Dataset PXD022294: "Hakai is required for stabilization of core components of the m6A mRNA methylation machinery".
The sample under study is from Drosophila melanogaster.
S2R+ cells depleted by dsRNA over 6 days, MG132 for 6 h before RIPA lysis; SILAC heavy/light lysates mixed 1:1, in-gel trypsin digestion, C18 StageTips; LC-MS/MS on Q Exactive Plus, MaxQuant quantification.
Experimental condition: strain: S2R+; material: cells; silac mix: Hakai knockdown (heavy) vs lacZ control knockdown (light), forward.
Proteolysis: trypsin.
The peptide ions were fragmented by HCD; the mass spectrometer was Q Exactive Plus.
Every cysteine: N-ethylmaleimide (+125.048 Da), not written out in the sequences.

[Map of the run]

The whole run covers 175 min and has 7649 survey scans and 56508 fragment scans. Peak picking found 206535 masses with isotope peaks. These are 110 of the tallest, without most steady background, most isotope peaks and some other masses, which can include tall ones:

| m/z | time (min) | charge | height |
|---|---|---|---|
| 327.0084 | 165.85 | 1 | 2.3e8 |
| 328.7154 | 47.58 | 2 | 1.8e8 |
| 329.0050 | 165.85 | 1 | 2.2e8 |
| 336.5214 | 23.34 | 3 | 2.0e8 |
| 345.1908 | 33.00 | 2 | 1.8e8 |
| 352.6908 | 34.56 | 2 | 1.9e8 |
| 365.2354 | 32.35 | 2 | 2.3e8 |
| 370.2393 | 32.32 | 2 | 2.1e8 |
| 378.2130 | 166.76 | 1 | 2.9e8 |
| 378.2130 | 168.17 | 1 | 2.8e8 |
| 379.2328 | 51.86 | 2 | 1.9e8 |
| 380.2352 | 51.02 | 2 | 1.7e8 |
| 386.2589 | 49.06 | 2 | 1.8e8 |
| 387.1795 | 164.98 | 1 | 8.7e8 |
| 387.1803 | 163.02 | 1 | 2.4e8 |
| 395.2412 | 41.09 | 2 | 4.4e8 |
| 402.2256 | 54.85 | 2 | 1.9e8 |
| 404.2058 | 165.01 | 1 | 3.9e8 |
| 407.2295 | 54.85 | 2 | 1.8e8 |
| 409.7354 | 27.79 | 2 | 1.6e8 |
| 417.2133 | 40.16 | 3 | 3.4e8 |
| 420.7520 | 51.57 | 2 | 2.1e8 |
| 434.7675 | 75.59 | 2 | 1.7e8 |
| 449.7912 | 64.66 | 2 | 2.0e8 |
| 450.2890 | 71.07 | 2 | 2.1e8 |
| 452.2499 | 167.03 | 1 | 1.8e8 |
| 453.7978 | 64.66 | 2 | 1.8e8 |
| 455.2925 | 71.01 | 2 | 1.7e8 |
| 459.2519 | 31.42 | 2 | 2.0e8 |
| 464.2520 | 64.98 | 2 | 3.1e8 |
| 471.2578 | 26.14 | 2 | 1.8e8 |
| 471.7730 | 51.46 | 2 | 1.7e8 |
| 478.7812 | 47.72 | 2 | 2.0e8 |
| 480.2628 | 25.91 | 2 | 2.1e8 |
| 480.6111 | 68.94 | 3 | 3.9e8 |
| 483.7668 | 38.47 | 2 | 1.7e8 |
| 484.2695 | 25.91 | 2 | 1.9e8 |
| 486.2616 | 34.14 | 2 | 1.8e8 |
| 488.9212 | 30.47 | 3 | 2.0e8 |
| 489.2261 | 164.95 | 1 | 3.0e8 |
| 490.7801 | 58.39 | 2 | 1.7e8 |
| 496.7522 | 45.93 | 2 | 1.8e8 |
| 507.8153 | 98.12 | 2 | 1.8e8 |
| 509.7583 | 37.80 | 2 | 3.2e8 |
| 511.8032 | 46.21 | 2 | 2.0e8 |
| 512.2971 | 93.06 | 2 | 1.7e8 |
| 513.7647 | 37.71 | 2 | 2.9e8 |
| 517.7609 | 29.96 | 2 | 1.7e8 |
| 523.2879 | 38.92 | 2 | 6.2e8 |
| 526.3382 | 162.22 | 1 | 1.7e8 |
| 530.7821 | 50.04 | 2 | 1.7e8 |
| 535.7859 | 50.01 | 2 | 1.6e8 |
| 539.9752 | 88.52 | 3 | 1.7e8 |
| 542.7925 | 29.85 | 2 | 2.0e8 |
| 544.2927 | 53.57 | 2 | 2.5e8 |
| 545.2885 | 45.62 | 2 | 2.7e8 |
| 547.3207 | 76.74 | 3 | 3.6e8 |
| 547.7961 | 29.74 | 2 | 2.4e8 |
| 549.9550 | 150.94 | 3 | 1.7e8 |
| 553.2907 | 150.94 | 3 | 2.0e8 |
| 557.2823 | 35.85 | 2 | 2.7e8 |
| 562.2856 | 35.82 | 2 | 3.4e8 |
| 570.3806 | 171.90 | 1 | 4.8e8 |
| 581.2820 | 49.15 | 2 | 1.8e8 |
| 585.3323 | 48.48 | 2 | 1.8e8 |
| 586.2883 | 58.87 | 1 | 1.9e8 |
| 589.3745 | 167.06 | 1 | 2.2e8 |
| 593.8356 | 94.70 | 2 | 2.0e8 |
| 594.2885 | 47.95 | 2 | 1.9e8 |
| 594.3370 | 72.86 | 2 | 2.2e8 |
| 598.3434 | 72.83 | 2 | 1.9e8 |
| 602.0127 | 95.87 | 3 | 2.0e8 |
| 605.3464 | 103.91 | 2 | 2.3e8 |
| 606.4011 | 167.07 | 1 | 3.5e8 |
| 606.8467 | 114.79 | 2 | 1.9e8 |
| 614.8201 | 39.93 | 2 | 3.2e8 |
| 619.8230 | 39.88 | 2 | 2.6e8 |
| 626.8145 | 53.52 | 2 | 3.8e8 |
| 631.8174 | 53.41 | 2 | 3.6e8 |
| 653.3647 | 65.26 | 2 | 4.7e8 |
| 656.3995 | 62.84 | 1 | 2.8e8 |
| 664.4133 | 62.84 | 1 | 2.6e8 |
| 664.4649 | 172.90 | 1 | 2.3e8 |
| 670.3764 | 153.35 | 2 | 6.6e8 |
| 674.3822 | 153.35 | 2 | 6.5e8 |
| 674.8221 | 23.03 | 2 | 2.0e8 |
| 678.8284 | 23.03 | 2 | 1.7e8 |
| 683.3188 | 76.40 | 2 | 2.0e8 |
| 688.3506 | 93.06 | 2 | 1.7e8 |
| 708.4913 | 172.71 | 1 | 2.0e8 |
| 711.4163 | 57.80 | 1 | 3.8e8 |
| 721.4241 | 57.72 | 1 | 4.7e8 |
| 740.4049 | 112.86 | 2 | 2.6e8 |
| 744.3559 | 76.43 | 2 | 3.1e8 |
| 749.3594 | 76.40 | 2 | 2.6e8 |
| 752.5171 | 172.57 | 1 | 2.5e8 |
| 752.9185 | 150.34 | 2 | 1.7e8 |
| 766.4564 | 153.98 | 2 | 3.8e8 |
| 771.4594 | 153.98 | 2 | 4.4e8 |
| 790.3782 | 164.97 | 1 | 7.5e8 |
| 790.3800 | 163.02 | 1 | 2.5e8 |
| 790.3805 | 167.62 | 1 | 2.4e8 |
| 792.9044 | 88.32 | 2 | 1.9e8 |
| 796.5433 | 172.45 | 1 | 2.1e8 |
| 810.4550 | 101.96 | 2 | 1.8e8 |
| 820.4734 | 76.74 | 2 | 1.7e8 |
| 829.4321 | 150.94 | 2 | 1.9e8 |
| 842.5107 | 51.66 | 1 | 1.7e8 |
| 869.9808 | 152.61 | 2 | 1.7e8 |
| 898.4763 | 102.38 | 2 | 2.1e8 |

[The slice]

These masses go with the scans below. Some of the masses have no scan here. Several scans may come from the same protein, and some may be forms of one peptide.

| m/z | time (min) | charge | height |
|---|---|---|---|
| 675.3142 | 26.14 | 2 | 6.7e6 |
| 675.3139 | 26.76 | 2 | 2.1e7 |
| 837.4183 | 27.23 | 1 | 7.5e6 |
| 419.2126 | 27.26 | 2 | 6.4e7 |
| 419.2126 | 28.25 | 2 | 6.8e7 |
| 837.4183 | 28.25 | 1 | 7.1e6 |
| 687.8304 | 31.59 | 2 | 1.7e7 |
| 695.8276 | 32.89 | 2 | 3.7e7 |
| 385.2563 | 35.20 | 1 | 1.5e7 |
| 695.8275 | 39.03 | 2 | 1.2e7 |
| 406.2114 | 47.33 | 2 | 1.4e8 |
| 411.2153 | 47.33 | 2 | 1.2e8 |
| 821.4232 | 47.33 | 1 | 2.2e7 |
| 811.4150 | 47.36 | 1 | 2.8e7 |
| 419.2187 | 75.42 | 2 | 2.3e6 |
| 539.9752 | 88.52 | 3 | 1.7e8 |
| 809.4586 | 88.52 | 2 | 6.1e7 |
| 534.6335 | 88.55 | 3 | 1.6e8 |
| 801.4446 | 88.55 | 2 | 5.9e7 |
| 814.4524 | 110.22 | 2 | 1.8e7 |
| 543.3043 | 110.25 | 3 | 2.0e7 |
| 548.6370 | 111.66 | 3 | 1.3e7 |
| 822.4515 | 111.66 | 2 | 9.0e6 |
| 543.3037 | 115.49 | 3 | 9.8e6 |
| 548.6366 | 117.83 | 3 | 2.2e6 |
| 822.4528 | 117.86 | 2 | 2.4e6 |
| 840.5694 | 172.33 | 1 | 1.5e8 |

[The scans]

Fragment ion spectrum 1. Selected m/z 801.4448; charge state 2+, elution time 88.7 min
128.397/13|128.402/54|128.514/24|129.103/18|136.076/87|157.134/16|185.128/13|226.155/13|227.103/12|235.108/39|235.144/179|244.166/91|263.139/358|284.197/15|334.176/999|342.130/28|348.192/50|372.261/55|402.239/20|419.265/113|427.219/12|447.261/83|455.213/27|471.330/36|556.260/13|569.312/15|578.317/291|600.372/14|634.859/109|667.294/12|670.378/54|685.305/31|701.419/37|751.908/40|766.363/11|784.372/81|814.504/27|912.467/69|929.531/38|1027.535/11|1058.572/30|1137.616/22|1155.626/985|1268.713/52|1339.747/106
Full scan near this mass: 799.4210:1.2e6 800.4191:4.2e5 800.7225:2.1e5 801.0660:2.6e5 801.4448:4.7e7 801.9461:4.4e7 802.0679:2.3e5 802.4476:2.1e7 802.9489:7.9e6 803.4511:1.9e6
Top hit: VYALPEDITEVKPK
ID confidence: very strong
From: Fimbrin (Fim, O61604)
Interpreted peaks:
m/z 129.103: y1-H2O
m/z 136.076: immonium Y
m/z 157.134: int(AL-CO)
m/z 185.128: int(AL)
m/z 226.155: y2-H2O
m/z 227.103: int(PE)
m/z 235.108: int(YA)
m/z 235.144: a2
m/z 244.166: y2
m/z 263.139: b2
m/z 334.176: b3
m/z 342.130: int(PED)
m/z 348.192: int(YAL)
m/z 372.261: y3
m/z 419.265: a4
m/z 447.261: b4
m/z 455.213: int(LPED)
m/z 471.330: y4
m/z 556.260: int(PEDIT)
m/z 569.312: y10-H2O++
m/z 578.317: y10++
m/z 600.372: y5
m/z 634.859: y11++
m/z 670.378: y12++
m/z 685.305: int(PEDITE)
m/z 701.419: y6
m/z 751.908: y13++
m/z 814.504: y7
m/z 929.531: y8
m/z 1058.572: y9
m/z 1137.616: y10-H2O
m/z 1155.626: y10
m/z 1268.713: y11
m/z 1339.747: y12

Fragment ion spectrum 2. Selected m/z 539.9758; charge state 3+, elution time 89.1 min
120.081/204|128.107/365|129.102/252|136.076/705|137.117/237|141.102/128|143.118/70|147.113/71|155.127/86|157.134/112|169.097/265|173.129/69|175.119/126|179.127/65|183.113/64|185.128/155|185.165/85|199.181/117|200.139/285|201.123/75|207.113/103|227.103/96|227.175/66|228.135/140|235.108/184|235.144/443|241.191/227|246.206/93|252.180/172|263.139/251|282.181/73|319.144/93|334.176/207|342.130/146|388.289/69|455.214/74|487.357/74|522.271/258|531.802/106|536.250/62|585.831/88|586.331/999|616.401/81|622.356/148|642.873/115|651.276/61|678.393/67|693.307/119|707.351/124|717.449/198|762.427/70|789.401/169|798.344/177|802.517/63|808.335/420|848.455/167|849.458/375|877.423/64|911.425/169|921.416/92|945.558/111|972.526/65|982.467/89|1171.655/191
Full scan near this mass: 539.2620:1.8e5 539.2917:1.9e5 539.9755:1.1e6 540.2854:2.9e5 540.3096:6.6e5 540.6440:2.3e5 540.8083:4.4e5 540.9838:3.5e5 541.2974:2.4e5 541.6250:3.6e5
Compared with scan 1, the neutral mass is about 16.03 Da heavier. Shared peaks include that scan's b2 and b3. Moved by the same mass: that scan's y3 to 388.289, y4 to 487.357, y5 to 616.401, y6 to 717.449, y8 to 945.558.
Top hit: VYALPEDITEVK(+8)PK(+8)
ID confidence: very strong
From: Fimbrin (Fim, O61604)
Interpreted peaks:
m/z 136.076: immonium Y
m/z 137.117: y1-H2O
m/z 155.127: y1
m/z 235.144: a2
m/z 252.180: y2
m/z 263.139: b2
m/z 282.181: int(ALP)
m/z 334.176: b3
m/z 342.130: int(PED)
m/z 388.289: y3
m/z 455.214: int(LPED)
m/z 487.357: y4
m/z 586.331: y10++
m/z 616.401: y5
m/z 642.873: y11++
m/z 678.393: y12++
m/z 717.449: y6
m/z 945.558: y8
m/z 1171.655: y10

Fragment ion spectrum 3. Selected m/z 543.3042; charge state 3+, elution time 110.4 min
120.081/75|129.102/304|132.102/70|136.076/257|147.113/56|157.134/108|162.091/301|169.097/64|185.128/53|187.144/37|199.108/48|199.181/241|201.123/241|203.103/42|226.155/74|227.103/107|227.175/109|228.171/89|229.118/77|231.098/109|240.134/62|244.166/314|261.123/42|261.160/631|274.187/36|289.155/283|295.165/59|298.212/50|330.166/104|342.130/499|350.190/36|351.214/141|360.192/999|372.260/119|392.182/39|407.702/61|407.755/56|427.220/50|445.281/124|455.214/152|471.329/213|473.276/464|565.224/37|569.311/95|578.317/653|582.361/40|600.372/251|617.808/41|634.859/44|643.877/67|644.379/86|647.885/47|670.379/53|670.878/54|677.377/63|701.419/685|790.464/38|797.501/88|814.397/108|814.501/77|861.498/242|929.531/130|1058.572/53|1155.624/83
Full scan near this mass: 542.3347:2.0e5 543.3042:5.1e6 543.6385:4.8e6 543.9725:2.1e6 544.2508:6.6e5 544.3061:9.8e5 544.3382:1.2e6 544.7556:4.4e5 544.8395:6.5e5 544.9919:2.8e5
Compared with scan 1, this peptide measures about 26.02 Da heavier. Recurring here: that scan's y6, y7, y8, y9, y10, y10++, y11++ and y12++. Shifted by that mass: scan 1's b2 to 289.155, b3 to 360.192, b4 to 473.276.
Top hit: (+26)-VYALPEDITEVKPK
ID confidence: strong
From: Fimbrin (Fim, O61604)
Interpreted peaks:
m/z 129.102: y1-H2O
m/z 136.076: immonium Y
m/z 147.113: y1
m/z 157.134: int(AL-CO)
m/z 185.128: int(AL)
m/z 199.108: int(PE-CO)
m/z 201.123: int(DI-CO)
m/z 203.103: int(TE-CO)
m/z 226.155: y2-H2O
m/z 227.103: int(PE)
m/z 228.171: int(VK)
m/z 229.118: int(DI)
m/z 231.098: int(TE)
m/z 244.166: y2
m/z 261.160: a2
m/z 289.155: b2
m/z 330.166: int(DIT)
m/z 342.130: int(PED)
m/z 351.214: y6++
m/z 360.192: b3
m/z 372.260: y3
m/z 407.755: y7++
m/z 445.281: a4
m/z 455.214: int(LPED)
m/z 471.329: y4
m/z 473.276: b4
m/z 569.311: y10-H2O++
m/z 578.317: y10++
m/z 582.361: y5-H2O
m/z 600.372: y5
m/z 634.859: y11++
m/z 670.379: y12++
m/z 670.878: y12++ isotope
m/z 701.419: y6
m/z 814.397: b7
m/z 814.501: y7
m/z 929.531: y8
m/z 1058.572: y9
m/z 1155.624: y10

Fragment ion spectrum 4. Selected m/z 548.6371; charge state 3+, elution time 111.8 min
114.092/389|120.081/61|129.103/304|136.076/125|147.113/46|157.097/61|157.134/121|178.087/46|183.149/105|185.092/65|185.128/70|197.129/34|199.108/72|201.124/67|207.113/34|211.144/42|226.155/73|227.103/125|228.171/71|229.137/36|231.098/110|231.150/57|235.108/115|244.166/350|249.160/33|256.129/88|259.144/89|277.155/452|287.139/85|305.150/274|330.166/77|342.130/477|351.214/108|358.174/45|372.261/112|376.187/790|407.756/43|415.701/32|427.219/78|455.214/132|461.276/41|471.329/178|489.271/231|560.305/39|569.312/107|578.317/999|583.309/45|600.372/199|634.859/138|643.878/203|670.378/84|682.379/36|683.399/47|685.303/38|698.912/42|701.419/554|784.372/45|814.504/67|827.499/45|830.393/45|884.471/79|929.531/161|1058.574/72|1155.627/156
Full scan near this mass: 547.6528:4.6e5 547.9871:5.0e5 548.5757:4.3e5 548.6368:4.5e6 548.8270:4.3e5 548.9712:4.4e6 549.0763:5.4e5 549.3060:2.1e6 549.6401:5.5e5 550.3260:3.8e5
Relative to scan 1, the neutral mass is about 42.01 Da heavier. Shared peaks include that scan's y6, y7, y8, y9, y10, y10++, y11++ and y12++. Shifted by that mass: that scan's b2 to 305.150, b3 to 376.187, b4 to 489.271.
Top hit: (ac)-VYALPEDITEVKPK
ID confidence: strong
From: Fimbrin (Fim, O61604)
Interpreted peaks:
m/z 114.092: a1
m/z 129.103: y1-H2O
m/z 136.076: immonium Y
m/z 147.113: y1
m/z 157.134: int(AL-CO)
m/z 183.149: int(LP-CO)
m/z 185.128: int(AL)
m/z 199.108: int(PE-CO)
m/z 207.113: int(YA-CO)
m/z 211.144: int(LP)
m/z 226.155: y2-H2O
m/z 227.103: int(PE)
m/z 228.171: int(VK)
m/z 231.098: int(TE)
m/z 235.108: int(YA)
m/z 244.166: y2
m/z 277.155: a2
m/z 287.139: b2-H2O
m/z 305.150: b2
m/z 330.166: int(DIT)
m/z 342.130: int(PED)
m/z 351.214: y6++
m/z 358.174: b3-H2O
m/z 372.261: y3
m/z 376.187: b3
m/z 407.756: y7++
m/z 455.214: int(LPED)
m/z 461.276: a4
m/z 471.329: y4
m/z 489.271: b4
m/z 569.312: y10-H2O++
m/z 578.317: y10++
m/z 600.372: y5
m/z 634.859: y11++
m/z 670.378: y12++
m/z 685.303: int(PEDITE)
m/z 701.419: y6
m/z 814.504: y7
m/z 830.393: b7
m/z 929.531: y8
m/z 1058.574: y9
m/z 1155.627: y10

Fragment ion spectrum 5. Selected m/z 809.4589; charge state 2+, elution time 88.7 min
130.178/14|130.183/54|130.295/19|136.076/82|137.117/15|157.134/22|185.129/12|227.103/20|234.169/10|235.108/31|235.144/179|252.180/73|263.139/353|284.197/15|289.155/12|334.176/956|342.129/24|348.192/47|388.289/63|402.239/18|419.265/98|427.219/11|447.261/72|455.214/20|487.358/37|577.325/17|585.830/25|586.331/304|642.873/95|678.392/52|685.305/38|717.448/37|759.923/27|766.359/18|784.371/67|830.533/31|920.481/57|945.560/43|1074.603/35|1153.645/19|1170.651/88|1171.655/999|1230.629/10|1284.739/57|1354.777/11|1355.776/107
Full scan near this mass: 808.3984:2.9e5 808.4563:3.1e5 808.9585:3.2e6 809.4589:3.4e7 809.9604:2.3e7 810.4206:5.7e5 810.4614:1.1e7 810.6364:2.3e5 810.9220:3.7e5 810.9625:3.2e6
The same neutral mass as scan 2, in a different charge state and at about the same time. Recurring here: scan 2's y3, y4, y6, y8, y10, y10++, y11++ and y12++.
Top hit: VYALPEDITEVK(+8)PK(+8)
ID confidence: very strong
From: Fimbrin (Fim, O61604)
Interpreted peaks:
m/z 136.076: immonium Y
m/z 137.117: y1-H2O
m/z 157.134: int(AL-CO)
m/z 185.129: int(AL)
m/z 227.103: int(PE)
m/z 234.169: y2-H2O
m/z 235.108: int(YA)
m/z 235.144: a2
m/z 252.180: y2
m/z 263.139: b2
m/z 334.176: b3
m/z 342.129: int(PED)
m/z 348.192: int(YAL)
m/z 388.289: y3
m/z 419.265: a4
m/z 447.261: b4
m/z 455.214: int(LPED)
m/z 487.358: y4
m/z 577.325: y10-H2O++
m/z 586.331: y10++
m/z 642.873: y11++
m/z 678.392: y12++
m/z 685.305: int(PEDITE)
m/z 717.448: y6
m/z 759.923: y13++
m/z 830.533: y7
m/z 945.560: y8
m/z 1074.603: y9
m/z 1153.645: y10-H2O
m/z 1171.655: y10
m/z 1230.629: b11
m/z 1284.739: y11
m/z 1355.776: y12

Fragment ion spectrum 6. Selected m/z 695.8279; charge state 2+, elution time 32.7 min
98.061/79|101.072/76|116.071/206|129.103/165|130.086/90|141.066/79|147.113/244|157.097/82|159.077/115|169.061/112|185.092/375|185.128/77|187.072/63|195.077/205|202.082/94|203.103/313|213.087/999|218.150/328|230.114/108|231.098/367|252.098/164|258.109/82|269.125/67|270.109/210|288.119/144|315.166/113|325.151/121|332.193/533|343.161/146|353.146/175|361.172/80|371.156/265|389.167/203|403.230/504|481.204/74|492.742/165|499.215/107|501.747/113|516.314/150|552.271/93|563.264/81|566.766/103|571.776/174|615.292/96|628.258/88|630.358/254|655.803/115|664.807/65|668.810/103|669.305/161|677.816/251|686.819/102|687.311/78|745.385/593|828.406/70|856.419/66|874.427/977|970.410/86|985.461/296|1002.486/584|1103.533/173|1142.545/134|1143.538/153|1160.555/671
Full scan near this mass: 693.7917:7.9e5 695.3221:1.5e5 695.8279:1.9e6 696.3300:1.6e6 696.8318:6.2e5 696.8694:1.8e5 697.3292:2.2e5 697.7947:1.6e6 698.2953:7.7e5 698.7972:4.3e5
Top hit: (ac)-TSGTQEDNLANAK
ID confidence: moderate
From: Fimbrin (Fim, O61604), if the peptide is right
Interpreted peaks:
m/z 101.072: immonium Q
m/z 116.071: a1
m/z 129.103: y1-H2O
m/z 130.086: y1-NH3
m/z 141.066: int(GT-H2O)
m/z 147.113: y1
m/z 159.077: int(GT)
m/z 185.128: int(LA)
m/z 203.103: a2
m/z 213.087: b2-H2O
m/z 218.150: y2
m/z 230.114: int(TQ)
m/z 231.098: b2
m/z 258.109: int(QE)
m/z 270.109: b3-H2O
m/z 288.119: b3
m/z 315.166: y3-NH3
m/z 332.193: y3
m/z 343.161: int(DNL)
m/z 361.172: a4
m/z 371.156: b4-H2O
m/z 389.167: b4
m/z 403.230: y4
m/z 492.742: y9-H2O++
m/z 499.215: b5-H2O
m/z 501.747: y9++
m/z 516.314: y5
m/z 552.271: y10++
m/z 571.776: y11-H2O++
m/z 615.292: y12-H2O++
m/z 628.258: b6-H2O
m/z 630.358: y6
m/z 686.819: prec-H2O++
m/z 687.311: prec-NH3++
m/z 745.385: y7
m/z 856.419: y8-H2O
m/z 874.427: y8
m/z 970.410: b9-H2O
m/z 985.461: y9-NH3
m/z 1002.486: y9
m/z 1103.533: y10
m/z 1142.545: y11-H2O
m/z 1143.538: y11-NH3
m/z 1160.555: y11

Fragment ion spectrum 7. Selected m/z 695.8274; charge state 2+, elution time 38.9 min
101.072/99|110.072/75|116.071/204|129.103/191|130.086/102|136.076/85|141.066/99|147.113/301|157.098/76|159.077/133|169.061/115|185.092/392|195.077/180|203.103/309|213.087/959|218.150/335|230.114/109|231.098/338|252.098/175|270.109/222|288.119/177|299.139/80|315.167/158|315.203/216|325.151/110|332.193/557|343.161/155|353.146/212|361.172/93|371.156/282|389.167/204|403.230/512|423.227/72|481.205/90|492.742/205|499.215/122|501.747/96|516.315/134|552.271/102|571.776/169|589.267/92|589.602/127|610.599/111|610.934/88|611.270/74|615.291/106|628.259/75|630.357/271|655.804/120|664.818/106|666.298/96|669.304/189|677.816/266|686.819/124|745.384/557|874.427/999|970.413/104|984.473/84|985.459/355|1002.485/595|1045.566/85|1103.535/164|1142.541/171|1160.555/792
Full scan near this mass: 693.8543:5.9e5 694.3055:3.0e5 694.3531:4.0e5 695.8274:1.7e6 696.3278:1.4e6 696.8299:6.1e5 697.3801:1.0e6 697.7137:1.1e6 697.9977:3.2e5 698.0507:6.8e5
Top hit: (ac)-TSGTQEDNLANAK
ID confidence: moderate
From: Fimbrin (Fim, O61604), if the peptide is right
Interpreted peaks:
m/z 101.072: immonium Q
m/z 116.071: a1
m/z 129.103: y1-H2O
m/z 130.086: y1-NH3
m/z 141.066: int(GT-H2O)
m/z 147.113: y1
m/z 159.077: int(GT)
m/z 203.103: a2
m/z 213.087: b2-H2O
m/z 218.150: y2
m/z 230.114: int(TQ)
m/z 231.098: b2
m/z 270.109: b3-H2O
m/z 288.119: b3
m/z 315.167: y3-NH3
m/z 332.193: y3
m/z 343.161: int(DNL)
m/z 361.172: a4
m/z 371.156: b4-H2O
m/z 389.167: b4
m/z 403.230: y4
m/z 492.742: y9-H2O++
m/z 499.215: b5-H2O
m/z 501.747: y9++
m/z 516.315: y5
m/z 552.271: y10++
m/z 571.776: y11-H2O++
m/z 615.291: y12-H2O++
m/z 628.259: b6-H2O
m/z 630.357: y6
m/z 686.819: prec-H2O++
m/z 745.384: y7
m/z 874.427: y8
m/z 970.413: b9-H2O
m/z 984.473: y9-H2O
m/z 985.459: y9-NH3
m/z 1002.485: y9
m/z 1103.535: y10
m/z 1142.541: y11-H2O
m/z 1160.555: y11

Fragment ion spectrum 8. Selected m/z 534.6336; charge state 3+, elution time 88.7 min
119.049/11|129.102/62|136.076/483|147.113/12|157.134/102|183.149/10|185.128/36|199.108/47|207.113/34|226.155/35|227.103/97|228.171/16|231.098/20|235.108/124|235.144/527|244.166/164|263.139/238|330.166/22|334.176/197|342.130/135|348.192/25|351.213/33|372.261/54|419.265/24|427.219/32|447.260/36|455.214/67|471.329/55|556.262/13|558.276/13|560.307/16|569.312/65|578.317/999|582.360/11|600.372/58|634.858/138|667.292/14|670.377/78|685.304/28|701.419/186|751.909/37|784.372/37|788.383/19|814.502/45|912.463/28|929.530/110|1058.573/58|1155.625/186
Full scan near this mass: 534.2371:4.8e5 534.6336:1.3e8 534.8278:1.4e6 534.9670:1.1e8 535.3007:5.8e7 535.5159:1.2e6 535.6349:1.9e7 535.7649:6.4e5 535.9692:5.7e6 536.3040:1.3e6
The same neutral mass as scan 1, in a different charge state and at about the same time. Recurring here: that scan's y7, y8, y9, y10, y10++, y11++, y12++ and y13++.
Top hit: VYALPEDITEVKPK
ID confidence: very strong
From: Fimbrin (Fim, O61604)
Interpreted peaks:
m/z 129.102: y1-H2O
m/z 136.076: immonium Y
m/z 147.113: y1
m/z 157.134: int(AL-CO)
m/z 185.128: int(AL)
m/z 199.108: int(PE-CO)
m/z 207.113: int(YA-CO)
m/z 226.155: y2-H2O
m/z 227.103: int(PE)
m/z 228.171: int(VK)
m/z 231.098: int(TE)
m/z 235.108: int(YA)
m/z 235.144: a2
m/z 244.166: y2
m/z 263.139: b2
m/z 330.166: int(DIT)
m/z 334.176: b3
m/z 342.130: int(PED)
m/z 348.192: int(YAL)
m/z 351.213: y6++
m/z 372.261: y3
m/z 419.265: a4
m/z 447.260: b4
m/z 455.214: int(LPED)
m/z 471.329: y4
m/z 556.262: int(PEDIT)
m/z 569.312: y10-H2O++
m/z 578.317: y10++
m/z 582.360: y5-H2O
m/z 600.372: y5
m/z 634.858: y11++
m/z 670.377: y12++
m/z 685.304: int(PEDITE)
m/z 701.419: y6
m/z 751.909: y13++
m/z 788.383: b7
m/z 814.502: y7
m/z 929.530: y8
m/z 1058.573: y9
m/z 1155.625: y10

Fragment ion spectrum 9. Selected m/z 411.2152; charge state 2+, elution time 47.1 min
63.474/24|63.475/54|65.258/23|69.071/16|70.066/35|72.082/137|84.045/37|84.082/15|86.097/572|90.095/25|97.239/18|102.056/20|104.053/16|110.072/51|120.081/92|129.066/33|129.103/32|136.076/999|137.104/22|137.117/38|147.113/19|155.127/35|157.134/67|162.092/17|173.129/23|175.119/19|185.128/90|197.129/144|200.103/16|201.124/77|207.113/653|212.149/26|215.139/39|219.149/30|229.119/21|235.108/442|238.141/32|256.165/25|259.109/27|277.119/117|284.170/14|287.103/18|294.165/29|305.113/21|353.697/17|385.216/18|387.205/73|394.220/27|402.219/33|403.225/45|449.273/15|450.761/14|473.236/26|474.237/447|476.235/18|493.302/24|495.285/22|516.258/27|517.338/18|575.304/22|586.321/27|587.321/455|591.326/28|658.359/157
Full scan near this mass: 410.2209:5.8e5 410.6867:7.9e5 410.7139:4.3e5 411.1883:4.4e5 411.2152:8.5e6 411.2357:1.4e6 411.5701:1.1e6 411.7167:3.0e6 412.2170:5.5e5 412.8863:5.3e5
Top hit: YAISMAR(+10)
ID confidence: very strong
From: Fimbrin (Fim, O61604)
Interpreted peaks:
m/z 86.097: immonium L/I
m/z 104.053: immonium M
m/z 136.076: immonium Y
m/z 173.129: int(IS-CO)
m/z 185.128: y1
m/z 201.124: int(IS)
m/z 207.113: a2
m/z 235.108: b2
m/z 256.165: y2
m/z 294.165: y5++
m/z 387.205: y3
m/z 474.237: y4
m/z 587.321: y5
m/z 658.359: y6

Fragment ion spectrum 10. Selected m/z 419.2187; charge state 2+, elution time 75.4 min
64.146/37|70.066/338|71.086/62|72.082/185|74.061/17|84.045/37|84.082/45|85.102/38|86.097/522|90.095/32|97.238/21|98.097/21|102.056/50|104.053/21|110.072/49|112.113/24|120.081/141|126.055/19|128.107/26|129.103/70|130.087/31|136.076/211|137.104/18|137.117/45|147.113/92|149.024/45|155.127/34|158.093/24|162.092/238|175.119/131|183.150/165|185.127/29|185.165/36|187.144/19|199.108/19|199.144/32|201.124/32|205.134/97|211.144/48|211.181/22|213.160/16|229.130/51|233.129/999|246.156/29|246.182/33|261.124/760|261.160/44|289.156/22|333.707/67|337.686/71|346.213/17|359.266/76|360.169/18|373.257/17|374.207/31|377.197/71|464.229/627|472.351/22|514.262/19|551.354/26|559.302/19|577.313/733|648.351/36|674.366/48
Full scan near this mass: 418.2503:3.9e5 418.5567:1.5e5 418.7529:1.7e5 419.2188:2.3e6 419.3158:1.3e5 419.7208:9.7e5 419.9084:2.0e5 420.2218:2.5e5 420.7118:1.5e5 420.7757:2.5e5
Top hit: (+26)-YAISMAR
ID confidence: moderate
From: Fimbrin (Fim, O61604), if the peptide is right
Interpreted peaks:
m/z 86.097: immonium L/I
m/z 104.053: immonium M
m/z 136.076: immonium Y
m/z 158.093: y1-NH3
m/z 162.092: a1
m/z 175.119: y1
m/z 185.127: int(AI)
m/z 201.124: int(IS)
m/z 229.130: y2-NH3
m/z 233.129: a2
m/z 246.156: y2
m/z 261.124: b2
m/z 346.213: a3
m/z 360.169: y3-NH3
m/z 374.207: b3
m/z 377.197: y3
m/z 464.229: y4
m/z 559.302: y5-H2O
m/z 577.313: y5
m/z 648.351: y6

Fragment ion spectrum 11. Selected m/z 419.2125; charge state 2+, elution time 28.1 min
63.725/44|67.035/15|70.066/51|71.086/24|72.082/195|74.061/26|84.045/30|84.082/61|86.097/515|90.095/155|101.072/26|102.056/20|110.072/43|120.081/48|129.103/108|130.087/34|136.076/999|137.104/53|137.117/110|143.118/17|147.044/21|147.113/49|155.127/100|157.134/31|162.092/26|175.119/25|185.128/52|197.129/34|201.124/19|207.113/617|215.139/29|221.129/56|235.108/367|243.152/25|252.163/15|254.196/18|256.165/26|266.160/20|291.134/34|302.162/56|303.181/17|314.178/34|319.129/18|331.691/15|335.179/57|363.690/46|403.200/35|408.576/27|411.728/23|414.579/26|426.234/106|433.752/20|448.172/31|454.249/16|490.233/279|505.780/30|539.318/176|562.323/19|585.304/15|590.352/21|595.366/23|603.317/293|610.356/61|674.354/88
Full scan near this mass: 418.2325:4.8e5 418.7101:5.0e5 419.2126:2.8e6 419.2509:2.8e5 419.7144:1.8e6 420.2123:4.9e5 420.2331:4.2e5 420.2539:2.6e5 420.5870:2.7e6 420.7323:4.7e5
Against scan 9, the neutral mass is about 15.99 Da heavier. The peaks in common include scan 9's b2, y1 and y2. Moved by the same mass, divided by the ion's charge: that scan's y3 to 403.200, y4 to 490.233, y5 to 603.317, y5++ to 302.162, y6 to 674.354.
Top hit: YAISM(ox)AR(+10)
ID confidence: very strong
From: Fimbrin (Fim, O61604)
Interpreted peaks:
m/z 86.097: immonium L/I
m/z 136.076: immonium Y
m/z 185.128: y1
m/z 201.124: int(IS)
m/z 207.113: a2
m/z 235.108: b2
m/z 256.165: y2
m/z 302.162: y5++
m/z 403.200: y3
m/z 426.234: y4-CH4SO
m/z 490.233: y4
m/z 539.318: y5-CH4SO
m/z 585.304: y5-H2O
m/z 603.317: y5
m/z 610.356: y6-CH4SO
m/z 674.354: y6

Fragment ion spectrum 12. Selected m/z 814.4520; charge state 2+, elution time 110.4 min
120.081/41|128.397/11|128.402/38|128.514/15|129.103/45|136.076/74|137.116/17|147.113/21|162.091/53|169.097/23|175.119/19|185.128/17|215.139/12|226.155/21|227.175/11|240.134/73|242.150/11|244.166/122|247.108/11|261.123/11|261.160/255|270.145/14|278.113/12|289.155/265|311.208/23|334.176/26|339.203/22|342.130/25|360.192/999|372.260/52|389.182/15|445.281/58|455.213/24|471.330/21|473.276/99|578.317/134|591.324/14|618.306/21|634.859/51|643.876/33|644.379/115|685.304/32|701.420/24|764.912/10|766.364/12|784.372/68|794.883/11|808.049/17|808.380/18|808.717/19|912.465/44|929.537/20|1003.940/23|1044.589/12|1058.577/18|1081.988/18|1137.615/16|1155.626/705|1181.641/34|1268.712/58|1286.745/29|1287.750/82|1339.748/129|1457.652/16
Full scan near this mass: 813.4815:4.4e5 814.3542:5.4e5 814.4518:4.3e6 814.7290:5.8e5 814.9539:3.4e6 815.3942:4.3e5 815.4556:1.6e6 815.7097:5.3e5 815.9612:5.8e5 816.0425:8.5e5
The same neutral mass as scan 3, at another charge and at about the same time. The peaks in common include scan 3's y3, y4, y6, y8, y9, y10, y10++ and y11++.
Top hit: (+26)-VYALPEDITEVKPK
ID confidence: moderate
From: Fimbrin (Fim, O61604), if the peptide is right
Interpreted peaks:
m/z 129.103: y1-H2O
m/z 136.076: immonium Y
m/z 147.113: y1
m/z 185.128: int(AL)
m/z 215.139: int(IT)
m/z 226.155: y2-H2O
m/z 244.166: y2
m/z 261.160: a2
m/z 289.155: b2
m/z 342.130: int(PED)
m/z 360.192: b3
m/z 372.260: y3
m/z 445.281: a4
m/z 455.213: int(LPED)
m/z 471.330: y4
m/z 473.276: b4
m/z 578.317: y10++
m/z 634.859: y11++
m/z 685.304: int(PEDITE)
m/z 701.420: y6
m/z 929.537: y8
m/z 1058.577: y9
m/z 1137.615: y10-H2O
m/z 1155.626: y10
m/z 1268.712: y11
m/z 1339.748: y12

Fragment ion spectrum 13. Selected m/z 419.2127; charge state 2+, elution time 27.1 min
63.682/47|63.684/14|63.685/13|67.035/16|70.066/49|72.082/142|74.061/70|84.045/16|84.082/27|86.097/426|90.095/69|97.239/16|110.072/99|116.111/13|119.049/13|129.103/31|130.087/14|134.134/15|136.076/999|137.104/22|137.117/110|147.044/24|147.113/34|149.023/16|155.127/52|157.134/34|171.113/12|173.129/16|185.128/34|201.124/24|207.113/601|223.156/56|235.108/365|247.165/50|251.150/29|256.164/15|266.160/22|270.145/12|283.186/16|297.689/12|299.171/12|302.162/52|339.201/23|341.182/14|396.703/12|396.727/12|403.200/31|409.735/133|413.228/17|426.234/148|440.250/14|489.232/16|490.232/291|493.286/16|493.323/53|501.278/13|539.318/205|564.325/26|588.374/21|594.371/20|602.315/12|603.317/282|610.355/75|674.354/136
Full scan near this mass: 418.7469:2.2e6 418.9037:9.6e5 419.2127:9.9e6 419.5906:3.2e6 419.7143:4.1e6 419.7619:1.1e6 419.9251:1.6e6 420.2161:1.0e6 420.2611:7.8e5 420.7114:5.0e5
Same precursor as scan 11. Recurring here: scan 11's b2, y1, y2, y3, y4, y5, y5++ and y6.
Top hit: YAISM(ox)AR(+10)
ID confidence: very strong
From: Fimbrin (Fim, O61604)
Interpreted peaks:
m/z 86.097: immonium L/I
m/z 136.076: immonium Y
m/z 173.129: int(IS-CO)
m/z 185.128: y1
m/z 201.124: int(IS)
m/z 207.113: a2
m/z 235.108: b2
m/z 256.164: y2
m/z 302.162: y5++
m/z 339.201: y3-CH4SO
m/z 403.200: y3
m/z 426.234: y4-CH4SO
m/z 490.232: y4
m/z 539.318: y5-CH4SO
m/z 603.317: y5
m/z 610.355: y6-CH4SO
m/z 674.354: y6

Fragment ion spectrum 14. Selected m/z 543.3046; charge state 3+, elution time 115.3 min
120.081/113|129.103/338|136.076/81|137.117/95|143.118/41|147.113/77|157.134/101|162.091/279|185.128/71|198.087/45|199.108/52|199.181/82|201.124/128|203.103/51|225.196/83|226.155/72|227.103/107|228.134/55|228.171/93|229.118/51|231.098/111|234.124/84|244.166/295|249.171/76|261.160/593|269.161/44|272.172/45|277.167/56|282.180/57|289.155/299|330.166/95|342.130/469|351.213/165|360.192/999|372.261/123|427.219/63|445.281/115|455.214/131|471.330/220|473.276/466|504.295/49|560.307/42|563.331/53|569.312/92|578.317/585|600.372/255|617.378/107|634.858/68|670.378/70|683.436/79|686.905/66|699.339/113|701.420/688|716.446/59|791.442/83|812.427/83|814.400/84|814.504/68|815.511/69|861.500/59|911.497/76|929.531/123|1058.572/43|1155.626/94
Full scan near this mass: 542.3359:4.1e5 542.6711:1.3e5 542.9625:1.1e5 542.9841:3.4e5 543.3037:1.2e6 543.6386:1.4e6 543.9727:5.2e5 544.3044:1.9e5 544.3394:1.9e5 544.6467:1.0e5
Same precursor as scan 3, but 5 min later. Recurring here: that scan's y6++, y7, y8, y9, y10, y10++, y11++ and y12++.
Top hit: (+26)-VYALPEDITEVKPK
ID confidence: strong
From: Fimbrin (Fim, O61604)
Interpreted peaks:
m/z 129.103: y1-H2O
m/z 136.076: immonium Y
m/z 147.113: y1
m/z 157.134: int(AL-CO)
m/z 185.128: int(AL)
m/z 199.108: int(PE-CO)
m/z 201.124: int(DI-CO)
m/z 203.103: int(TE-CO)
m/z 226.155: y2-H2O
m/z 227.103: int(PE)
m/z 228.171: int(VK)
m/z 229.118: int(DI)
m/z 231.098: int(TE)
m/z 244.166: y2
m/z 261.160: a2
m/z 282.180: int(ALP)
m/z 289.155: b2
m/z 330.166: int(DIT)
m/z 342.130: int(PED)
m/z 351.213: y6++
m/z 360.192: b3
m/z 372.261: y3
m/z 445.281: a4
m/z 455.214: int(LPED)
m/z 471.330: y4
m/z 473.276: b4
m/z 569.312: y10-H2O++
m/z 578.317: y10++
m/z 600.372: y5
m/z 634.858: y11++
m/z 670.378: y12++
m/z 701.420: y6
m/z 814.400: b7
m/z 814.504: y7
m/z 815.511: y7 isotope
m/z 929.531: y8
m/z 1058.572: y9
m/z 1155.626: y10

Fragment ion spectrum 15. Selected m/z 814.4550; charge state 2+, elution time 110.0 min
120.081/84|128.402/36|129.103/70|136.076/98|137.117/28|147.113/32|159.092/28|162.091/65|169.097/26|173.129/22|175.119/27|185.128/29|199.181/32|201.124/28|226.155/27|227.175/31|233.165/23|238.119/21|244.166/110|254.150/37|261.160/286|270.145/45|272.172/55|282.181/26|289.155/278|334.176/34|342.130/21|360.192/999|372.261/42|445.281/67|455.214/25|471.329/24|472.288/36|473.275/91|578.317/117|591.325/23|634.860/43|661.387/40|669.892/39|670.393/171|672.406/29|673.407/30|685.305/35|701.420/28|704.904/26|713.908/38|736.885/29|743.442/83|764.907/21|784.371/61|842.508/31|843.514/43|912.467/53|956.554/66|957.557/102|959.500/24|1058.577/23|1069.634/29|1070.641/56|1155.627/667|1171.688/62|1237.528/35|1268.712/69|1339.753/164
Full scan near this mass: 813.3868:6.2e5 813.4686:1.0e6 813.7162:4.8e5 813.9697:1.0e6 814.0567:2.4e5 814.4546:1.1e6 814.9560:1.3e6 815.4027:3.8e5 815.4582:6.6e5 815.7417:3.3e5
The same neutral mass as scan 14, in a different charge state, but 5 min earlier. Shared peaks include scan 14's y2, y3, y4, y6, y9, y10, y10++ and y11++.
Top hit: (+26)-VYALPEDITEVKPK
ID confidence: moderate
From: Fimbrin (Fim, O61604), if the peptide is right
Interpreted peaks:
m/z 129.103: y1-H2O
m/z 136.076: immonium Y
m/z 147.113: y1
m/z 185.128: int(AL)
m/z 226.155: y2-H2O
m/z 244.166: y2
m/z 261.160: a2
m/z 282.181: int(ALP)
m/z 289.155: b2
m/z 342.130: int(PED)
m/z 360.192: b3
m/z 372.261: y3
m/z 445.281: a4
m/z 455.214: int(LPED)
m/z 471.329: y4
m/z 473.275: b4
m/z 578.317: y10++
m/z 634.860: y11++
m/z 685.305: int(PEDITE)
m/z 701.420: y6
m/z 1058.577: y9
m/z 1155.627: y10
m/z 1268.712: y11
m/z 1339.753: y12

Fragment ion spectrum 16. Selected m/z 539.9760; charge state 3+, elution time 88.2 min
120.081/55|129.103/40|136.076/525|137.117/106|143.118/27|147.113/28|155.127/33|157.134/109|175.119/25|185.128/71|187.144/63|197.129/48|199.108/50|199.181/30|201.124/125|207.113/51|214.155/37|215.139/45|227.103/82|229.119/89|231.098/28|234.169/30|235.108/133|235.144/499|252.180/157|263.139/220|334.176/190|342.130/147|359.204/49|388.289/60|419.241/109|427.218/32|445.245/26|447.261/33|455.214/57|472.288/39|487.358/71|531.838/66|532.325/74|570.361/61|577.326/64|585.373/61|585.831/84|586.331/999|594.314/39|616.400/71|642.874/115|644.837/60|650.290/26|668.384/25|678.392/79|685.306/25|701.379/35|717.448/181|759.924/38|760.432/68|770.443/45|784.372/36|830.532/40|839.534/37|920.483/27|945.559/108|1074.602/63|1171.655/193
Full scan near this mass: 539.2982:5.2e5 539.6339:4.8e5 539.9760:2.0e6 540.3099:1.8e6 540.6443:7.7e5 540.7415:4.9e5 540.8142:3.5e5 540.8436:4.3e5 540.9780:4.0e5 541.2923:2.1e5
Same precursor as scan 2. Recurring here: scan 2's y4, y5, y6, y8, y10, y10++, y11++ and y12++.
Top hit: VYALPEDITEVK(+8)PK(+8)
ID confidence: very strong
From: Fimbrin (Fim, O61604)
Interpreted peaks:
m/z 136.076: immonium Y
m/z 137.117: y1-H2O
m/z 155.127: y1
m/z 157.134: int(AL-CO)
m/z 185.128: int(AL)
m/z 187.144: int(IT-CO)
m/z 197.129: int(IT-H2O)
m/z 199.108: int(PE-CO)
m/z 201.124: int(DI-CO)
m/z 207.113: int(YA-CO)
m/z 215.139: int(IT)
m/z 227.103: int(PE)
m/z 229.119: int(DI)
m/z 231.098: int(TE)
m/z 234.169: y2-H2O
m/z 235.108: int(YA)
m/z 235.144: a2
m/z 252.180: y2
m/z 263.139: b2
m/z 334.176: b3
m/z 342.130: int(PED)
m/z 388.289: y3
m/z 445.245: int(YALP)
m/z 447.261: b4
m/z 455.214: int(LPED)
m/z 487.358: y4
m/z 577.326: y10-H2O++
m/z 586.331: y10++
m/z 616.400: y5
m/z 642.874: y11++
m/z 678.392: y12++
m/z 685.306: int(PEDITE)
m/z 717.448: y6
m/z 759.924: y13++
m/z 760.432: y13++ isotope
m/z 830.532: y7
m/z 945.559: y8
m/z 1074.602: y9
m/z 1171.655: y10

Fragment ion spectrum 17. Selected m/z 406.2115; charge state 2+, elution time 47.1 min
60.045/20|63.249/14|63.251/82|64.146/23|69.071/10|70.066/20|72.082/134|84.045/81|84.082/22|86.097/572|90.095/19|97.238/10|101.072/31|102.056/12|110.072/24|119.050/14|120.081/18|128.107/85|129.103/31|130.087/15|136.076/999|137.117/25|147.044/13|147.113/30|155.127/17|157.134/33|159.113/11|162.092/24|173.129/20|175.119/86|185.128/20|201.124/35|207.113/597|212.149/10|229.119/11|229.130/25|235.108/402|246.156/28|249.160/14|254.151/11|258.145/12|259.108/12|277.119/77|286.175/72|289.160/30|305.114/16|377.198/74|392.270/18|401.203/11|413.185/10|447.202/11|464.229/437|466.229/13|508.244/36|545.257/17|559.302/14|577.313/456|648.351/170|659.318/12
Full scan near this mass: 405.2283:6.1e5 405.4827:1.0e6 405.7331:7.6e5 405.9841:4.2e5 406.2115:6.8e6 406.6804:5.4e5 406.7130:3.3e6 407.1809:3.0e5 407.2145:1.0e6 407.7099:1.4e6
Compared with scan 9, this peptide measures about 10.01 Da lighter. Recurring here: that scan's b2. Shifted by that mass: scan 9's y1 to 175.119, y2 to 246.156, y3 to 377.198, y4 to 464.229, y5 to 577.313.
Top hit: YAISMAR
ID confidence: very strong
From: Fimbrin (Fim, O61604)
Interpreted peaks:
m/z 60.045: immonium S
m/z 86.097: immonium L/I
m/z 136.076: immonium Y
m/z 157.134: int(AI-CO)
m/z 173.129: int(IS-CO)
m/z 175.119: y1
m/z 185.128: int(AI)
m/z 201.124: int(IS)
m/z 207.113: a2
m/z 229.130: y2-NH3
m/z 235.108: b2
m/z 246.156: y2
m/z 289.160: y5++
m/z 377.198: y3
m/z 447.202: y4-NH3
m/z 464.229: y4
m/z 559.302: y5-H2O
m/z 577.313: y5
m/z 648.351: y6

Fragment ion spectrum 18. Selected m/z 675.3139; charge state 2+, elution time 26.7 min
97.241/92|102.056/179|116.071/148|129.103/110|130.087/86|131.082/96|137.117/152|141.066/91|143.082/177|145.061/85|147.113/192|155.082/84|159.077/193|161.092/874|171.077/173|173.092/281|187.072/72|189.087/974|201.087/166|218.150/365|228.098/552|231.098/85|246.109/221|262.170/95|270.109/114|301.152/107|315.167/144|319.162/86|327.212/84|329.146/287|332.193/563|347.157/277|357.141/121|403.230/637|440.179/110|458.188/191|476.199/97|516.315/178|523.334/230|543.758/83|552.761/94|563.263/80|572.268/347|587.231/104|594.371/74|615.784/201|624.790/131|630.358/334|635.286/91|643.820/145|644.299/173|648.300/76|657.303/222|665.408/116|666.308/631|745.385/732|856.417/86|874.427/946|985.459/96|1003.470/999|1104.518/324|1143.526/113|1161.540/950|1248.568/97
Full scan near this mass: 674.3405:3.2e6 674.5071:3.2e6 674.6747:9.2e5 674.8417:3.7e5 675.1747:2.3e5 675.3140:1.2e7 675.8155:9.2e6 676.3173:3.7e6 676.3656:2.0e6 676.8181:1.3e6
Top hit: TSGTQ(deam)EDNLANAK
ID confidence: very strong
From: Fimbrin (Fim, O61604)
Interpreted peaks:
m/z 102.056: immonium E
m/z 129.103: y1-H2O
m/z 130.087: y1-NH3
m/z 131.082: int(GT-CO)
m/z 141.066: int(GT-H2O)
m/z 145.061: int(SG)
m/z 147.113: y1
m/z 159.077: int(GT)
m/z 161.092: a2
m/z 171.077: b2-H2O
m/z 189.087: b2
m/z 218.150: y2
m/z 228.098: b3-H2O
m/z 231.098: int(TQ(deam))
m/z 246.109: b3
m/z 315.167: y3-NH3
m/z 319.162: a4
m/z 329.146: b4-H2O
m/z 332.193: y3
m/z 347.157: b4
m/z 403.230: y4
m/z 458.188: b5-H2O
m/z 476.199: b5
m/z 516.315: y5
m/z 543.758: y10-H2O++
m/z 552.761: y10++
m/z 572.268: y11-H2O++
m/z 587.231: b6-H2O
m/z 615.784: y12-H2O++
m/z 624.790: y12++
m/z 630.358: y6
m/z 666.308: prec-H2O++
m/z 745.385: y7
m/z 856.417: y8-H2O
m/z 874.427: y8
m/z 985.459: y9-H2O
m/z 1003.470: y9
m/z 1104.518: y10
m/z 1143.526: y11-H2O
m/z 1161.540: y11
m/z 1248.568: y12

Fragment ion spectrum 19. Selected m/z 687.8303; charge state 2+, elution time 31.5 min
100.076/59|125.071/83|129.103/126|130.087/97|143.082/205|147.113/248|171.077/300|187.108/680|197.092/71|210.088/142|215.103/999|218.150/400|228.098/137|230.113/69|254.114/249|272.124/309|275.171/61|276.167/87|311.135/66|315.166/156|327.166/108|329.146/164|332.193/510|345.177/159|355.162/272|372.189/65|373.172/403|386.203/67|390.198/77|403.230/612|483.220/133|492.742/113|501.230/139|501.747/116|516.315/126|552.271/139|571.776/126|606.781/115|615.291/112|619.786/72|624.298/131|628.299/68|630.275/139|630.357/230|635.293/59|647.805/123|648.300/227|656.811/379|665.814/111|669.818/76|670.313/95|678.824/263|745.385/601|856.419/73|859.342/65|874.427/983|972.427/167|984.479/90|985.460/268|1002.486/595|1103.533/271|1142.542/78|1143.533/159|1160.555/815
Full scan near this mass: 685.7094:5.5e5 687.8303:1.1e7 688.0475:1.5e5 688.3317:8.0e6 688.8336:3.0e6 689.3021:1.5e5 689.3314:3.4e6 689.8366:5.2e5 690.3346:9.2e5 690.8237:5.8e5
Against scan 18, the neutral mass is about 25.03 Da heavier. The peaks in common include that scan's y1, y2, y3, y4, y5, y6, y7 and y8. Moved by the same mass: scan 18's b5 to 501.230.
Top hit: (+26)-TSGTQEDNLANAK
ID confidence: moderate
From: Fimbrin (Fim, O61604), if the peptide is right
Interpreted peaks:
m/z 100.076: a1
m/z 129.103: y1-H2O
m/z 130.087: y1-NH3
m/z 147.113: y1
m/z 187.108: a2
m/z 197.092: b2-H2O
m/z 215.103: b2
m/z 218.150: y2
m/z 230.113: int(TQ)
m/z 254.114: b3-H2O
m/z 272.124: b3
m/z 315.166: y3-NH3
m/z 332.193: y3
m/z 345.177: a4
m/z 355.162: b4-H2O
m/z 373.172: b4
m/z 386.203: y4-NH3
m/z 403.230: y4
m/z 483.220: b5-H2O
m/z 492.742: y9-H2O++
m/z 501.230: b5
m/z 501.747: y9++
m/z 516.315: y5
m/z 552.271: y10++
m/z 571.776: y11-H2O++
m/z 615.291: y12-H2O++
m/z 624.298: y12++
m/z 630.275: b6
m/z 630.357: y6
m/z 678.824: prec-H2O++
m/z 745.385: y7
m/z 856.419: y8-H2O
m/z 859.342: b8
m/z 874.427: y8
m/z 972.427: b9
m/z 984.479: y9-H2O
m/z 985.460: y9-NH3
m/z 1002.486: y9
m/z 1103.533: y10
m/z 1142.542: y11-H2O
m/z 1143.533: y11-NH3
m/z 1160.555: y11

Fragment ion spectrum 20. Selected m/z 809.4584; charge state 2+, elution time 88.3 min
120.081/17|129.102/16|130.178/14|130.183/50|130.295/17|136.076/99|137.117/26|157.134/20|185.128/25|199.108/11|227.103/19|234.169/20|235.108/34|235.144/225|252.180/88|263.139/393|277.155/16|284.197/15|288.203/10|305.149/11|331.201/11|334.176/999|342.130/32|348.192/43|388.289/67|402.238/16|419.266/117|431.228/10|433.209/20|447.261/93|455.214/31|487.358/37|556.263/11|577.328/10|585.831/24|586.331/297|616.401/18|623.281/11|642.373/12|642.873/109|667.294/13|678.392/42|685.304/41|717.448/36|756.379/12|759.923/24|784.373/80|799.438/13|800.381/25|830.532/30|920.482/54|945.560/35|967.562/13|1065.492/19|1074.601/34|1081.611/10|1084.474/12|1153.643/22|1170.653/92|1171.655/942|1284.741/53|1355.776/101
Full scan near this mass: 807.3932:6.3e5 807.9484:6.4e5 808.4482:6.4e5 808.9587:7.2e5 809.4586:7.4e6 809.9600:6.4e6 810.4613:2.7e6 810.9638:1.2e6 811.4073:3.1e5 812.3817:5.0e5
Same precursor as scan 5 and at about the same time. Recurring here: scan 5's y9, y10, y10++, y11, y11++, y12, y12++ and y13++.
Top hit: VYALPEDITEVK(+8)PK(+8)
ID confidence: very strong
From: Fimbrin (Fim, O61604)
Interpreted peaks:
m/z 136.076: immonium Y
m/z 137.117: y1-H2O
m/z 157.134: int(AL-CO)
m/z 185.128: int(AL)
m/z 199.108: int(PE-CO)
m/z 227.103: int(PE)
m/z 234.169: y2-H2O
m/z 235.108: int(YA)
m/z 235.144: a2
m/z 252.180: y2
m/z 263.139: b2
m/z 334.176: b3
m/z 342.130: int(PED)
m/z 348.192: int(YAL)
m/z 388.289: y3
m/z 419.266: a4
m/z 447.261: b4
m/z 455.214: int(LPED)
m/z 487.358: y4
m/z 556.263: int(PEDIT)
m/z 577.328: y10-H2O++
m/z 586.331: y10++
m/z 616.401: y5
m/z 642.873: y11++
m/z 678.392: y12++
m/z 685.304: int(PEDITE)
m/z 717.448: y6
m/z 759.923: y13++
m/z 830.532: y7
m/z 945.560: y8
m/z 1074.601: y9
m/z 1153.643: y10-H2O
m/z 1171.655: y10
m/z 1284.741: y11
m/z 1355.776: y12

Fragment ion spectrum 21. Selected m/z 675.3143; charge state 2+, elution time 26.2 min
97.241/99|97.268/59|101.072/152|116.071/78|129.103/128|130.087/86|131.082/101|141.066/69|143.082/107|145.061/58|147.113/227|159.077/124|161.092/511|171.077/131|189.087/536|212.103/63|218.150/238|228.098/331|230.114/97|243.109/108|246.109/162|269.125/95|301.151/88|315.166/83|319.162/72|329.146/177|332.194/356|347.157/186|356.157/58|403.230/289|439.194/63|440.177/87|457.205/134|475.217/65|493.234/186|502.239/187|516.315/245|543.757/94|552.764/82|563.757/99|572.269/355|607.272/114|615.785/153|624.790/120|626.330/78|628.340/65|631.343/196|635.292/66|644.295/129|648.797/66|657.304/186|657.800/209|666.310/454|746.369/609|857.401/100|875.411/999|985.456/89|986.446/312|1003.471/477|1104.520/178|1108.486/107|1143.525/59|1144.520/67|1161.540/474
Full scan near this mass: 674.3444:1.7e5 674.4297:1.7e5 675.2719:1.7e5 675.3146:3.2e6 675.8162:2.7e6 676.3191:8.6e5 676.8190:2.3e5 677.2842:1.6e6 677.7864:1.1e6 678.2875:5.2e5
The same precursor as scan 18 and at about the same time. A modification may sit on another residue here, which would move the fragments between the two sites. The peaks in common include that scan's y3, y4, y5, y9, y10, y10++, y11 and y12++.
Top hit: TSGTQEDN(deam)LANAK
ID confidence: very strong
From: Fimbrin (Fim, O61604)
Interpreted peaks:
m/z 101.072: immonium Q
m/z 129.103: y1-H2O
m/z 130.087: y1-NH3
m/z 131.082: int(GT-CO)
m/z 141.066: int(GT-H2O)
m/z 145.061: int(SG)
m/z 147.113: y1
m/z 159.077: int(GT)
m/z 161.092: a2
m/z 171.077: b2-H2O
m/z 189.087: b2
m/z 212.103: int(TQ-H2O)
m/z 218.150: y2
m/z 228.098: b3-H2O
m/z 230.114: int(TQ)
m/z 246.109: b3
m/z 315.166: y3-NH3
m/z 319.162: a4
m/z 329.146: b4-H2O
m/z 332.194: y3
m/z 347.157: b4
m/z 403.230: y4
m/z 457.205: b5-H2O
m/z 475.217: b5
m/z 493.234: y9-H2O++
m/z 502.239: y9++
m/z 516.315: y5
m/z 543.757: y10-H2O++
m/z 552.764: y10++
m/z 572.269: y11-H2O++
m/z 615.785: y12-H2O++
m/z 624.790: y12++
m/z 631.343: y6
m/z 666.310: prec-H2O++
m/z 746.369: y7
m/z 857.401: y8-H2O
m/z 875.411: y8
m/z 985.456: y9-H2O
m/z 986.446: y9-NH3
m/z 1003.471: y9
m/z 1104.520: y10
m/z 1143.525: y11-H2O
m/z 1144.520: y11-NH3
m/z 1161.540: y11

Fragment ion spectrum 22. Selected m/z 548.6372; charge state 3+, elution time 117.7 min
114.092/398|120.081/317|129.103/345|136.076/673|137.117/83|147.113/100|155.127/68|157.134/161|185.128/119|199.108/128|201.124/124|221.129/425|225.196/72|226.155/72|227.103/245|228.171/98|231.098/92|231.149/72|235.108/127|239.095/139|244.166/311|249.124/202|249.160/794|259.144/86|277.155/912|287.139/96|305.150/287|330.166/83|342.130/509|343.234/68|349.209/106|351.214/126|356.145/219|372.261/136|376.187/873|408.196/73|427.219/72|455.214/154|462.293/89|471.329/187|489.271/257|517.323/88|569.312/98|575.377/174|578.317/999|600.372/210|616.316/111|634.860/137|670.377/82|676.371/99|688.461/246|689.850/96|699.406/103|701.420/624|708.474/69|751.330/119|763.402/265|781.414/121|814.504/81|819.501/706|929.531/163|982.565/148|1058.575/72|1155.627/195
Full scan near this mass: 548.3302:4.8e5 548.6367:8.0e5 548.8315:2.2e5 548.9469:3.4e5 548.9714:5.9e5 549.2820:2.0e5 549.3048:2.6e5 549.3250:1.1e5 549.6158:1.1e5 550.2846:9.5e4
The same precursor as scan 4, but 6 min later. Recurring here: that scan's y6++, y7, y8, y9, y10, y10++, y11++ and y12++.
Top hit: (ac)-VYALPEDITEVKPK
ID confidence: strong
From: Fimbrin (Fim, O61604)
Interpreted peaks:
m/z 114.092: a1
m/z 129.103: y1-H2O
m/z 136.076: immonium Y
m/z 147.113: y1
m/z 157.134: int(AL-CO)
m/z 185.128: int(AL)
m/z 199.108: int(PE-CO)
m/z 226.155: y2-H2O
m/z 227.103: int(PE)
m/z 228.171: int(VK)
m/z 231.098: int(TE)
m/z 235.108: int(YA)
m/z 244.166: y2
m/z 277.155: a2
m/z 287.139: b2-H2O
m/z 305.150: b2
m/z 330.166: int(DIT)
m/z 342.130: int(PED)
m/z 351.214: y6++
m/z 372.261: y3
m/z 376.187: b3
m/z 455.214: int(LPED)
m/z 471.329: y4
m/z 489.271: b4
m/z 569.312: y10-H2O++
m/z 578.317: y10++
m/z 600.372: y5
m/z 634.860: y11++
m/z 670.377: y12++
m/z 701.420: y6
m/z 814.504: y7
m/z 929.531: y8
m/z 1058.575: y9
m/z 1155.627: y10

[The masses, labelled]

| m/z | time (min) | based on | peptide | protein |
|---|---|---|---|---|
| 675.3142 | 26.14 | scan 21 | TSGTQEDN(deam)LANAK | Fim |
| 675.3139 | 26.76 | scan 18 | TSGTQ(deam)EDNLANAK | Fim |
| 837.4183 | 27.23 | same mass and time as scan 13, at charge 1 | YAISM(ox)AR(+10) | Fim |
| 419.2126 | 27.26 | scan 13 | YAISM(ox)AR(+10) | Fim |
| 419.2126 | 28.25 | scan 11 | YAISM(ox)AR(+10) | Fim |
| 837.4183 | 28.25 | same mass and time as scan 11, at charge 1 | YAISM(ox)AR(+10) | Fim |
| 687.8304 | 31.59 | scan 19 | (+26)-TSGTQEDNLANAK (uncertain) | Fim, if the peptide is right |
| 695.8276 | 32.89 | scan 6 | (ac)-TSGTQEDNLANAK (uncertain) | Fim, if the peptide is right |
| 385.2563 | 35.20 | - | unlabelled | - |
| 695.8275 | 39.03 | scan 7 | (ac)-TSGTQEDNLANAK (uncertain) | Fim, if the peptide is right |
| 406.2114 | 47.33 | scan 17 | YAISMAR | Fim |
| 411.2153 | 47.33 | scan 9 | YAISMAR(+10) | Fim |
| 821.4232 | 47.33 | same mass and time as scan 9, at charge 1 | YAISMAR(+10) | Fim |
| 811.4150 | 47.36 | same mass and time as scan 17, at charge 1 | YAISMAR | Fim |
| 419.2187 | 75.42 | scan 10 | (+26)-YAISMAR (uncertain) | Fim, if the peptide is right |
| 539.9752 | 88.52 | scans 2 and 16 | VYALPEDITEVK(+8)PK(+8) | Fim |
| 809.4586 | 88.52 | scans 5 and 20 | VYALPEDITEVK(+8)PK(+8) | Fim |
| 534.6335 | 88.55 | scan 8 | VYALPEDITEVKPK | Fim |
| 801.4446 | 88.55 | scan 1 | VYALPEDITEVKPK | Fim |
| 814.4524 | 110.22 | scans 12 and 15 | (+26)-VYALPEDITEVKPK (uncertain) | Fim, if the peptide is right |
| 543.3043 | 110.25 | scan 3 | (+26)-VYALPEDITEVKPK | Fim |
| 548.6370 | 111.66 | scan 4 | (ac)-VYALPEDITEVKPK | Fim |
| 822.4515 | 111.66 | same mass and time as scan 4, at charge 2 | (ac)-VYALPEDITEVKPK | Fim |
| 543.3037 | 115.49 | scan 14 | (+26)-VYALPEDITEVKPK | Fim |
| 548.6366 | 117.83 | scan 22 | (ac)-VYALPEDITEVKPK | Fim |
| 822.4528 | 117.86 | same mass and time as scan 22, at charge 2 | (ac)-VYALPEDITEVKPK | Fim |
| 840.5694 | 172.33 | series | probably a PEG-type polymer or detergent, one of a series 44.026 Da apart in neutral mass | - |

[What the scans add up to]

- Scans 1, 2, 3, 4, 5, 8, 9, 11, 13, 14, 16, 17, 18, 20, 21 and 22: 3 peptides of Fimbrin (Fim, O61604). These scans cover residues 568-587 and 593-606 of its 640 residues. Scans 6, 7, 10, 12, 15 and 19 may belong here too.